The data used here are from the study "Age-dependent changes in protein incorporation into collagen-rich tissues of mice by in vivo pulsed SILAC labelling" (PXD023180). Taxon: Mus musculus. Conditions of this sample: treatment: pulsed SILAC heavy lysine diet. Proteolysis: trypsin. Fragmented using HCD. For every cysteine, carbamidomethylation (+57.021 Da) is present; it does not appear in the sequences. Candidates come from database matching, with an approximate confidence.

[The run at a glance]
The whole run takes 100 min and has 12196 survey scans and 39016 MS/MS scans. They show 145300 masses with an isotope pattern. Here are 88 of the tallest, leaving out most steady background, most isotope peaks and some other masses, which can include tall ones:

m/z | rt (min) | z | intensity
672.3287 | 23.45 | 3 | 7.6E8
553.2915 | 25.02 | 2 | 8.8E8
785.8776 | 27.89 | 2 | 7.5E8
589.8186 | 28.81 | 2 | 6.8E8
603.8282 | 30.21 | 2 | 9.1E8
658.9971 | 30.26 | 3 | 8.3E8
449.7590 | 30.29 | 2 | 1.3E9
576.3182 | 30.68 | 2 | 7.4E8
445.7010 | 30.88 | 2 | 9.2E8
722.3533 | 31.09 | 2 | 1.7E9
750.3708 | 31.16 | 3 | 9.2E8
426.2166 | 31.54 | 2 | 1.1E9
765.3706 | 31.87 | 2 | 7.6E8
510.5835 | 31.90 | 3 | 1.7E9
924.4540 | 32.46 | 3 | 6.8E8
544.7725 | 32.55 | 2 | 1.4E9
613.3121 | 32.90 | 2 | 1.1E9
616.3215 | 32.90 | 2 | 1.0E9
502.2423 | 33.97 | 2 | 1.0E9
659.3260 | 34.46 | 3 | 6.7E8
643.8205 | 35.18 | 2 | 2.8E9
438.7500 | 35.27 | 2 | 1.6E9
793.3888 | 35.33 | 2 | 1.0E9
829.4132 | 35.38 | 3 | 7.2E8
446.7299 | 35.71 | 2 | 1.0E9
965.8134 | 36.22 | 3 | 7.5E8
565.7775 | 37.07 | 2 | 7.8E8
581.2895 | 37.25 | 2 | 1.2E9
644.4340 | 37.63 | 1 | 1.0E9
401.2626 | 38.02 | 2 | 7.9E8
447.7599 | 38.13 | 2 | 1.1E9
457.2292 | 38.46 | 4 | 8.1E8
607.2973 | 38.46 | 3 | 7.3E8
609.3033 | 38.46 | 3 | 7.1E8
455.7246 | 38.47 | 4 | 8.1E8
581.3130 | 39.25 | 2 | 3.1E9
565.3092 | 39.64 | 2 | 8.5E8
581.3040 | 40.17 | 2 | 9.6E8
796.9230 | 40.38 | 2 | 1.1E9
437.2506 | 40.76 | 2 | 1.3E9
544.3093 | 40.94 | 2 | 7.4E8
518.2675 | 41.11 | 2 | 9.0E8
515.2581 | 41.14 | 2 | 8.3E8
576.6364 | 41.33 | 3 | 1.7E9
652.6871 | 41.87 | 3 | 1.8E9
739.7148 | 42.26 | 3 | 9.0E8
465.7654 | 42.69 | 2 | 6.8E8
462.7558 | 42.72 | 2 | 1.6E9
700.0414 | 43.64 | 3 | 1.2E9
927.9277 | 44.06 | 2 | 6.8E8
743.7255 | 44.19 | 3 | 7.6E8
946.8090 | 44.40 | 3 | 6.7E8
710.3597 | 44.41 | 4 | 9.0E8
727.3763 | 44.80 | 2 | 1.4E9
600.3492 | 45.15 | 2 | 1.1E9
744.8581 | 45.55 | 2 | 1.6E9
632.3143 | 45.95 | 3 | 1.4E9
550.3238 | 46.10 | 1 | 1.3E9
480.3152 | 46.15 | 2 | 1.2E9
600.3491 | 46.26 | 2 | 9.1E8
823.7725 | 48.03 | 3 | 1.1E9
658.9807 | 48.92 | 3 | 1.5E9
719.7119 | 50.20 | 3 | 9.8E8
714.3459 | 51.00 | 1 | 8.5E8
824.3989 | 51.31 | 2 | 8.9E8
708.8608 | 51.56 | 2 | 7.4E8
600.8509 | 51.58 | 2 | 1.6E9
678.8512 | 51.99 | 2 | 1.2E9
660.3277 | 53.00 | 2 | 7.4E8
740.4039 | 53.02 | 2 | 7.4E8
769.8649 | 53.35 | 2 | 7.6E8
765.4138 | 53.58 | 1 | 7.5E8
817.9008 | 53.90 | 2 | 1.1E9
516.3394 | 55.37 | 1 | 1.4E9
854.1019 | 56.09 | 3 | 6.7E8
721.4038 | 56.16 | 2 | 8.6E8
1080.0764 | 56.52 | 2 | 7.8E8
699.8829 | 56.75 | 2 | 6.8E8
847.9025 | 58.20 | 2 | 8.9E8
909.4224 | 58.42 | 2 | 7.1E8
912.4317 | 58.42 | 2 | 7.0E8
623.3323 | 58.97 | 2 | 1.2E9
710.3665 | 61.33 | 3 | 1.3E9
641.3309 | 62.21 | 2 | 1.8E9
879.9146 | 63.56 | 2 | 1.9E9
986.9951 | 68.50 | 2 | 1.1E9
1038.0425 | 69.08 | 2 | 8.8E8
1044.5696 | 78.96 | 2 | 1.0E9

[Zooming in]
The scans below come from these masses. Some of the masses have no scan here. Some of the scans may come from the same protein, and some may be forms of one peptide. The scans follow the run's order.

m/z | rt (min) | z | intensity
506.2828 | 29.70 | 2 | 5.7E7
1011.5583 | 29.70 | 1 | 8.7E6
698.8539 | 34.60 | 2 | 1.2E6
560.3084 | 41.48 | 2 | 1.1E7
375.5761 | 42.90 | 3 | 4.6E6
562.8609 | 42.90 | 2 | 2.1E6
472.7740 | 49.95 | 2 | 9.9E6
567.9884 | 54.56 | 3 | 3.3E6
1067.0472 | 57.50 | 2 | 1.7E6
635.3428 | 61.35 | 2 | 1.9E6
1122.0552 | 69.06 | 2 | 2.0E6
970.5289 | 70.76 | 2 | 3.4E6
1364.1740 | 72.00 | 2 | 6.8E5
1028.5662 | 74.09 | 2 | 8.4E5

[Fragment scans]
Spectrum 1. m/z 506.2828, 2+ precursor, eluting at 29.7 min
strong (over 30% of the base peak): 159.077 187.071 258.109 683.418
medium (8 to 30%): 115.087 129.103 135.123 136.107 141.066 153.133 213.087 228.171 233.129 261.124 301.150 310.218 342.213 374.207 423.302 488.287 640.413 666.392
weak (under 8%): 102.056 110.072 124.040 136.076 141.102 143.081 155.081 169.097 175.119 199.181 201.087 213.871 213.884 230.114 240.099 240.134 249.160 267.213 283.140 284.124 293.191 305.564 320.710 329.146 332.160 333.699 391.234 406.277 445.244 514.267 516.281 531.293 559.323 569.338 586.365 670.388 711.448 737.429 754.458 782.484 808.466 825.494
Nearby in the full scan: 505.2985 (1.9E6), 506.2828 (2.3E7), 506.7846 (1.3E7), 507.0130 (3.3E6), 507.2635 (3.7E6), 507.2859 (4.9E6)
Explained peaks: 153.133 y_1 +K(+6) | 586.365 y_5 | 683.418 y_6 +P | 342.213 y_6^2 | 754.458 y_7 +A | 201.087 b_2 +AE | 258.109 b_3 +G | 329.146 b_4 +A | 135.123 y_1-H2O | 136.107 y_1-NH3 | 569.338 y_5-NH3 | 666.392 y_6-NH3 | 333.699 y_6-NH3^2 | 737.429 y_7-NH3 | 240.099 b_3-H2O | 230.114 a_3 | 301.150 a_4 | 283.140 int APN | 102.056 imm. E
Top hit: AEGAPNQGK(+6)K(+6)
Probability: 0.95

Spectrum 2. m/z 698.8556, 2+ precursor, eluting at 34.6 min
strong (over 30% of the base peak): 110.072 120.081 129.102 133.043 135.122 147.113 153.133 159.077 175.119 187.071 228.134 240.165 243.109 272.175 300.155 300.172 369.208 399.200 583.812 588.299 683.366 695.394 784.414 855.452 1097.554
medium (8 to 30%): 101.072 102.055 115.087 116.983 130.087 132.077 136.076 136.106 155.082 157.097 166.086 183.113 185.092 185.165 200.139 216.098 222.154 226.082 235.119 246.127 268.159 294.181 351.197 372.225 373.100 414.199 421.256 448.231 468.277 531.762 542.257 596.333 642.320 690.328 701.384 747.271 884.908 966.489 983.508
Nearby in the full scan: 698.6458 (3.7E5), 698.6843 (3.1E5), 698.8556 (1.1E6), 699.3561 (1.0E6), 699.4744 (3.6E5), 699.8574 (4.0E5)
Explained peaks: 153.133 y_1 +K(+6) | 240.165 y_2 +S | 369.208 y_3 +E | 468.277 y_4 +V | 596.333 y_5 +Q | 683.366 y_6 +S | 784.414 y_7 +T | 855.452 y_8 +A | 983.508 y_9 +Q | 1097.554 y_10 +N | 187.071 b_2 +DA | 300.155 b_3 +L | 414.199 b_4 +N | 542.257 b_5 +Q | 135.122 y_1-H2O | 136.106 y_1-NH3 | 222.154 y_2-H2O | 351.197 y_3-H2O | 966.489 y_9-NH3 | 159.077 a_2 | 101.072 imm. Q | 102.055 imm. E
Top hit: DALNQATSQVESK(+6)
Probability: 0.99

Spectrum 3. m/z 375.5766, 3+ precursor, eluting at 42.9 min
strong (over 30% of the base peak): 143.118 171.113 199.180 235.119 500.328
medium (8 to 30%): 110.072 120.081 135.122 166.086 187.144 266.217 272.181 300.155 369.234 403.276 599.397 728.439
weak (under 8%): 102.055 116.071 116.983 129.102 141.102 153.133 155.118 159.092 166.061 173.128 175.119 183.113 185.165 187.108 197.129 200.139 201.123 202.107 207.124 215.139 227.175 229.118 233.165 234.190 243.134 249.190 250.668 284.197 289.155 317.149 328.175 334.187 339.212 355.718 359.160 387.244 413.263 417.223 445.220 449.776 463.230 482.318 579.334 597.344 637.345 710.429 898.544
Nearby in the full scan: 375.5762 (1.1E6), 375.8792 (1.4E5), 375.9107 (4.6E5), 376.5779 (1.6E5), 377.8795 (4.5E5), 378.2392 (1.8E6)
Explained peaks: 153.133 y_1 +K(+6) | 266.217 y_2 +I | 599.397 y_5 +GNR(+6) | 728.439 y_6 +E | 171.113 b_2 +AV | 284.197 b_3 +I | 135.122 y_1-H2O | 249.190 y_2-NH3 | 710.429 y_6-H2O | 355.718 y_6-H2O^2 | 143.118 a_2 | 300.155 int IEG | 102.055 imm. E
Top hit: AVIIEGNR(+6)IK(+6)
Probability: 0.98

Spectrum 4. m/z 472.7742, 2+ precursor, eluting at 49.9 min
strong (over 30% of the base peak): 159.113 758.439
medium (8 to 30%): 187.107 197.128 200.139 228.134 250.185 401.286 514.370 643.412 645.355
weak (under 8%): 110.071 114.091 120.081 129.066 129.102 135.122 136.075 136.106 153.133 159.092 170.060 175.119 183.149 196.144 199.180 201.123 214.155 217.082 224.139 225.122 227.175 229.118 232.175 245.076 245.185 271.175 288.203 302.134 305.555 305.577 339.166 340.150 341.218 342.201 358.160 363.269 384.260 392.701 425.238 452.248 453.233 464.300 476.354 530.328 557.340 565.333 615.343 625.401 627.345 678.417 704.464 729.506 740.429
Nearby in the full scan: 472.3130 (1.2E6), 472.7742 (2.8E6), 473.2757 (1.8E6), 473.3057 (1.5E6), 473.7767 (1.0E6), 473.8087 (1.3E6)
Explained peaks: 288.203 y_2 +RL | 401.286 y_3 +I | 514.370 y_4 +I | 643.412 y_5 +E | 758.439 y_6 +D | 187.107 b_2 +SV | 302.134 b_3 +D | 114.091 y_1-H2O | 271.175 y_2-NH3 | 384.260 y_3-NH3 | 625.401 y_5-H2O | 740.429 y_6-H2O | 159.113 a_2 | 199.180 int II-CO | 217.082 int DE-CO | 227.175 int II | 245.076 int DE | 340.150 int DEI-H2O | 358.160 int DEI
Top hit: SVDEIIRL
Probability: 0.99

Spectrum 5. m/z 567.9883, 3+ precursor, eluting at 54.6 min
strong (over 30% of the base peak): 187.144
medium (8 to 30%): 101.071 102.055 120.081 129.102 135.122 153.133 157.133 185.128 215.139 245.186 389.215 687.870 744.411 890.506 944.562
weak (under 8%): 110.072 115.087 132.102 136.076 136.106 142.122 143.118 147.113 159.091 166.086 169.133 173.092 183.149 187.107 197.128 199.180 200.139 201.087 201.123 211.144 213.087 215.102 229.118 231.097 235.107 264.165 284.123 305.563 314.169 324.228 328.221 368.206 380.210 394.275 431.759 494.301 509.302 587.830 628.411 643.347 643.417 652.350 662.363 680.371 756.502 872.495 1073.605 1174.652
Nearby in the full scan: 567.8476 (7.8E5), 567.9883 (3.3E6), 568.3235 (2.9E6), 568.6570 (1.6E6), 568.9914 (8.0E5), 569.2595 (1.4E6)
Explained peaks: 153.133 y_1 +K(+6) | 394.275 y_3 +LQ | 509.302 y_4 +D | 643.417 y_5 +K(+6) | 756.502 y_6 +L | 944.562 y_8 +GM | 1073.605 y_9 +E | 1174.652 y_10 +T | 587.830 y_10^2 | 652.350 y_11^2 +E | 687.870 y_12^2 +A | 744.411 y_13^2 +L | 215.139 b_2 +TI | 328.221 b_3 +L | 135.122 y_1-H2O | 136.106 y_1-NH3 | 264.165 y_2-NH3 | 643.347 y_11-H2O^2 | 197.128 b_2-H2O | 187.144 a_2 | 157.133 int LA-CO | 173.092 int AE-CO | 185.128 int LA | 201.087 int AE | 201.123 int DL-CO | 213.087 int ET-H2O | 229.118 int DL | 231.097 int ET | 314.169 int LAE | 101.071 imm. Q | 102.055 imm. E
Top hit: TILAETEGMLK(+6)DLQK(+6)
Probability: 0.99

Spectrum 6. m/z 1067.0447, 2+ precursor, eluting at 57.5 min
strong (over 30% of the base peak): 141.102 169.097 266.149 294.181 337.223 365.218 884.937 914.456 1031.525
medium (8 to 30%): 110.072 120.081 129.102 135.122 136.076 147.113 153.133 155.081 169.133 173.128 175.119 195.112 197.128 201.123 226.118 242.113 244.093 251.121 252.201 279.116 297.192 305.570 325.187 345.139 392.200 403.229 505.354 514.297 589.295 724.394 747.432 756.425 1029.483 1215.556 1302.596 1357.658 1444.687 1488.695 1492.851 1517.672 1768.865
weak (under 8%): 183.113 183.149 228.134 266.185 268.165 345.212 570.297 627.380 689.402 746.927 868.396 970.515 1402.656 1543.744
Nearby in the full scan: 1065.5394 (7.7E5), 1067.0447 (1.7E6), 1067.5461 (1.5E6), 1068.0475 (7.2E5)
Explained peaks: 153.133 y_1 +K(+6) | 252.201 y_2 +V | 514.297 y_4 +FD | 627.380 y_5 +L | 756.425 y_6 +E | 970.515 y_8 +VD | 1357.658 y_13 | 1444.687 y_14 +S | 1543.744 y_15 +V | 1768.865 y_18 +PGA | 884.937 y_18^2 | 1031.525 y_21^2 +PPV | 169.097 b_2 +AP | 266.149 b_3 +P | 365.218 b_4 +V | 689.402 b_8 | 135.122 y_1-H2O | 1488.695 b_17-H2O | 141.102 a_2 | 337.223 a_4 | 155.081 int PG | 169.133 int PV-CO | 195.112 int PP | 197.128 int PV | 226.118 int PGA | 228.134 int GAV | 294.181 int PPV | 325.187 int VPGA | 120.081 imm. F
Top hit: APPVPGAVSGGSGEVDELFDVK(+6)
Probability: 0.99

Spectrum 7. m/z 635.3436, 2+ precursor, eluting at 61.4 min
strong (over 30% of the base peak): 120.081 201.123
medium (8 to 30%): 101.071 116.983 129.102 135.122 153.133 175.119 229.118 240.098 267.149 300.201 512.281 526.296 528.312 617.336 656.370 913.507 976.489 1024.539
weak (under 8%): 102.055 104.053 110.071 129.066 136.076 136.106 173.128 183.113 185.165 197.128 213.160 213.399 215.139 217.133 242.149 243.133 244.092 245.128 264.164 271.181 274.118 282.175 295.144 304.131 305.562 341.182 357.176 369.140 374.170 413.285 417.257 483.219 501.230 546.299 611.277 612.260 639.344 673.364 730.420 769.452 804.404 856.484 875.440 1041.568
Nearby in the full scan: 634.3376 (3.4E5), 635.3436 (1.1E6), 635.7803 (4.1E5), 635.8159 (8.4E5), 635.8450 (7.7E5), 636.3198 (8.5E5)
Explained peaks: 153.133 y_1 +K(+6) | 300.201 y_2 +F | 413.285 y_3 +I | 528.312 y_4 +D | 656.370 y_5 +Q | 769.452 y_6 +L | 856.484 y_7 +S | 913.507 y_8 +G | 1041.568 y_9 +Q | 229.118 b_2 +DI | 357.176 b_3 +Q | 501.230 b_5 +GS | 135.122 y_1-H2O | 136.106 y_1-NH3 | 639.344 y_5-NH3 | 1024.539 y_9-NH3 | 512.281 y_9-H2O^2 | 483.219 b_5-H2O | 201.123 a_2 | 242.149 int IQ | 244.092 int QD | 101.071 imm. Q | 120.081 imm. F
Top hit: DIQGSLQDIFK(+6)
Probability: 0.99

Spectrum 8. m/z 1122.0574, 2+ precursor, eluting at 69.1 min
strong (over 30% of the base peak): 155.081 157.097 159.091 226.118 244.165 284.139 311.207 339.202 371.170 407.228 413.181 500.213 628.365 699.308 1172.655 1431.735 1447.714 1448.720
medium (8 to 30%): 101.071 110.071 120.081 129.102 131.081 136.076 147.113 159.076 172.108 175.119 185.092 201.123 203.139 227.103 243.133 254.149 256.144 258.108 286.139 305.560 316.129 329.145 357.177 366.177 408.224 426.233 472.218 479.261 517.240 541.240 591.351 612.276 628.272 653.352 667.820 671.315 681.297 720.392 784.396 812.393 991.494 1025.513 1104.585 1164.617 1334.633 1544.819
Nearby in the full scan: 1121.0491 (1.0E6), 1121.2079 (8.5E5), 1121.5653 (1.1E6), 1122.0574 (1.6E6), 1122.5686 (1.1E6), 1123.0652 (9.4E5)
Explained peaks: 147.113 y_1 +K | 244.165 y_2 +P | 407.228 y_3 +Y | 591.351 y_5 +AL | 720.392 y_6 +E | 1172.655 y_10 | 1431.735 y_13 +GSD | 1544.819 y_14 +I | 185.092 b_2 +SP | 371.170 b_3 +W | 500.213 b_4 +E | 628.272 b_5 +Q | 699.308 b_6 +A | 812.393 b_7 +I | 129.102 y_1-H2O | 681.297 b_6-H2O | 157.097 a_2 | 472.218 a_4 | 671.315 a_6 | 784.396 a_7 | 329.145 int EQA | 413.181 int PWE | 541.240 int PWEQ | 612.276 int PWEQA | 653.352 int PELLEA | 101.071 imm. Q | 136.076 imm. Y | 159.091 imm. W
Top hit: SPWEQAIGSDPELLEALYPK
Probability: 0.90

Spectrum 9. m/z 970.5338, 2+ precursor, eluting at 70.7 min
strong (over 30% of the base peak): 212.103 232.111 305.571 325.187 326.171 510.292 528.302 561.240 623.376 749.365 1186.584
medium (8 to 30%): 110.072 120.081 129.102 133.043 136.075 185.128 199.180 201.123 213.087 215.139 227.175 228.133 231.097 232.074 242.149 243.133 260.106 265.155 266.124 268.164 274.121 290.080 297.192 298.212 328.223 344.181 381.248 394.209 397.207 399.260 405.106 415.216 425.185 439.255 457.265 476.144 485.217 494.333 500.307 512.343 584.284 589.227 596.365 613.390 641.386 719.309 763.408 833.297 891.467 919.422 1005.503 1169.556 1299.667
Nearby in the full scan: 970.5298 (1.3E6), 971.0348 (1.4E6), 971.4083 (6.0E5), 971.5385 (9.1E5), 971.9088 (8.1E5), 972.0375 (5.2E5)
Explained peaks: 561.240 y_4 | 719.309 y_6 +SA | 919.422 y_8 +SI | 1186.584 y_11 +PGL | 1299.667 y_12 +L | 231.097 b_2 +ET | 344.181 b_3 +L | 457.265 b_4 +L | 528.302 b_5 +A | 641.386 b_6 +L | 1169.556 y_11-NH3 | 213.087 b_2-H2O | 326.171 b_3-H2O | 439.255 b_4-H2O | 510.292 b_5-H2O | 623.376 b_6-H2O | 500.307 a_5 | 613.390 a_6 | 268.164 int LPG | 298.212 int LLA | 328.223 int TLL | 381.248 int LLPG | 399.260 int TLLA | 110.072 imm. H | 136.075 imm. Y
Top hit: ETLLALLPGLSISAHQNY
Probability: 0.90

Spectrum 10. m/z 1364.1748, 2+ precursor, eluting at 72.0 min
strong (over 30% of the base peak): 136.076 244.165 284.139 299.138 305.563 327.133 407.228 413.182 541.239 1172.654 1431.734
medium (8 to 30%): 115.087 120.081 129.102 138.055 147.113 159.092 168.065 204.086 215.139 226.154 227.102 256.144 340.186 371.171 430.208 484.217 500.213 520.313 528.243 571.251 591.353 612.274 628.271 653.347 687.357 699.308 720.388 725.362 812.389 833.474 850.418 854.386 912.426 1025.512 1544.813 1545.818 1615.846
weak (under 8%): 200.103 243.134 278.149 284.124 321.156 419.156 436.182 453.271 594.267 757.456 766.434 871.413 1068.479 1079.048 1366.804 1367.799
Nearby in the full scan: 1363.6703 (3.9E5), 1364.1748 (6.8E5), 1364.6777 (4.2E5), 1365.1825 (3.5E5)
Explained peaks: 147.113 y_1 +K | 244.165 y_2 +P | 407.228 y_3 +Y | 520.313 y_4 +L | 591.353 y_5 +A | 720.388 y_6 +E | 833.474 y_7 +L | 1172.654 y_10 +PEL | 1431.734 y_13 +GSD | 1544.813 y_14 +I | 1615.846 y_15 +A | 1079.048 y_19^2 | 327.133 b_2 +YY | 129.102 y_1-H2O | 226.154 y_2-H2O | 299.138 a_2 | 215.139 int EL-CO | 227.102 int PE | 243.134 int EL | 256.144 int PW-CO | 284.139 int PW | 340.186 int PEL | 371.171 int SPW | 413.182 int PWE | 453.271 int PELL | 500.213 int SPWE | 653.347 int PELLEA | 136.076 imm. Y | 159.092 imm. W | 1545.818 y_14+i
Top hit: YYRSPWEQ(deam)AIGSDPELLEALYPK with an M+1 precursor
Probability: 0.65
Other candidates: YYRSPWEQAIGSDPELLEALYPK with an M+2 precursor, 0.25
The 1 Da shift has two readings: isotope or deamidation.

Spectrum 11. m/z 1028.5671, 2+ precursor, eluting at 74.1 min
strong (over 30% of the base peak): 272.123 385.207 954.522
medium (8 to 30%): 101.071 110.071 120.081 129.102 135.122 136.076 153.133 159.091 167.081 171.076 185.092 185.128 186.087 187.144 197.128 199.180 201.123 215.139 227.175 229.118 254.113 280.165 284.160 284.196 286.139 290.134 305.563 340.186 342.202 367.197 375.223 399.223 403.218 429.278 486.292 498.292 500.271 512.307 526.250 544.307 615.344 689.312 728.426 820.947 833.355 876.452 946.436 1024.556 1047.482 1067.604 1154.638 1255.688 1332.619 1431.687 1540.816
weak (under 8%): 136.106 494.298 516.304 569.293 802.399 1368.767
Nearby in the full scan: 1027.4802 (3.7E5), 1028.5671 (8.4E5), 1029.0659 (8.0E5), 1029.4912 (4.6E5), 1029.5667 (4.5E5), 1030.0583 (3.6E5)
Explained peaks: 153.133 y_1 +K(+6) | 429.278 y_3 +YI | 544.307 y_4 +D | 615.344 y_5 +A | 728.426 y_6 +L | 954.522 y_8 +PE | 1067.604 y_9 +I | 1154.638 y_10 +S | 1255.688 y_11 +T | 1368.767 y_12 +I | 1540.816 y_14 +GD | 290.134 b_3 +TST | 403.218 b_4 +I | 516.304 b_5 +L | 135.122 y_1-H2O | 136.106 y_1-NH3 | 171.076 b_2-H2O | 272.123 b_3-H2O | 385.207 b_4-H2O | 498.292 b_5-H2O | 375.223 a_4 | 185.128 int LA | 187.144 int TI-CO | 197.128 int TI-H2O | 199.180 int IL-CO | 201.123 int SI | 215.139 int TI | 227.175 int IL | 229.118 int DI | 284.196 int ILG | 286.139 int LGD | 340.186 int IPE | 399.223 int ILGD | 526.250 int PELAD | 689.312 int PELADY | 136.076 imm. Y
Top hit: TSTILGDITSIPELADYIK(+6)
Probability: 0.90

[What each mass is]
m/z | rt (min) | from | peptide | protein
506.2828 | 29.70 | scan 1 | AEGAPNQGK(+6)K(+6) | Rrbp1
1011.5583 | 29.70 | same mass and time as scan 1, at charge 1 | AEGAPNQGK(+6)K(+6) | Rrbp1
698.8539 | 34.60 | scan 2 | DALNQATSQVESK(+6) | Rrbp1
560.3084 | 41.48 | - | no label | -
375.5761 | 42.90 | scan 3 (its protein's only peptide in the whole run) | AVIIEGNR(+6)IK(+6) | Ankrd27 (rests on one peptide)
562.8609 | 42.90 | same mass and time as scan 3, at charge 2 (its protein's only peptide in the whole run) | AVIIEGNR(+6)IK(+6) | Ankrd27 (rests on one peptide)
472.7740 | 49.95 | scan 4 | SVDEIIRL | Prdx1
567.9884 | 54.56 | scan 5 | TILAETEGMLK(+6)DLQK(+6) | Rrbp1
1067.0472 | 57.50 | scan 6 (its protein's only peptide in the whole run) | APPVPGAVSGGSGEVDELFDVK(+6) | Cope (rests on one peptide)
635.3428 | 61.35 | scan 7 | DIQGSLQDIFK(+6) | Cdh13
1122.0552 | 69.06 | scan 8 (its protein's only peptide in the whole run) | SPWEQAIGSDPELLEALYPK | Myoz2 (rests on one peptide)
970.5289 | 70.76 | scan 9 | ETLLALLPGLSISAHQNY | Rrbp1
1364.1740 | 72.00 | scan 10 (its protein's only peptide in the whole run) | YYRSPWEQ(deam)AIGSDPELLEALYPK with an M+1 precursor (uncertain) | Myoz2 (rests on one peptide)
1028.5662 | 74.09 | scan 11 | TSTILGDITSIPELADYIK(+6) | Fermt2

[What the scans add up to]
- Scans 1, 2, 5 and 9: 4 peptides of Ribosome-binding protein 1 (Rrbp1, Q99PL5). These scans cover residues 773-782, 1010-1022, 1265-1282 and 1332-1346 of its 1605 residues.
- Scans 8 and 10: 2 peptides of Myozenin-2 (Myoz2, Q9JJW5). These scans cover residues 147-169 of its 264 residues.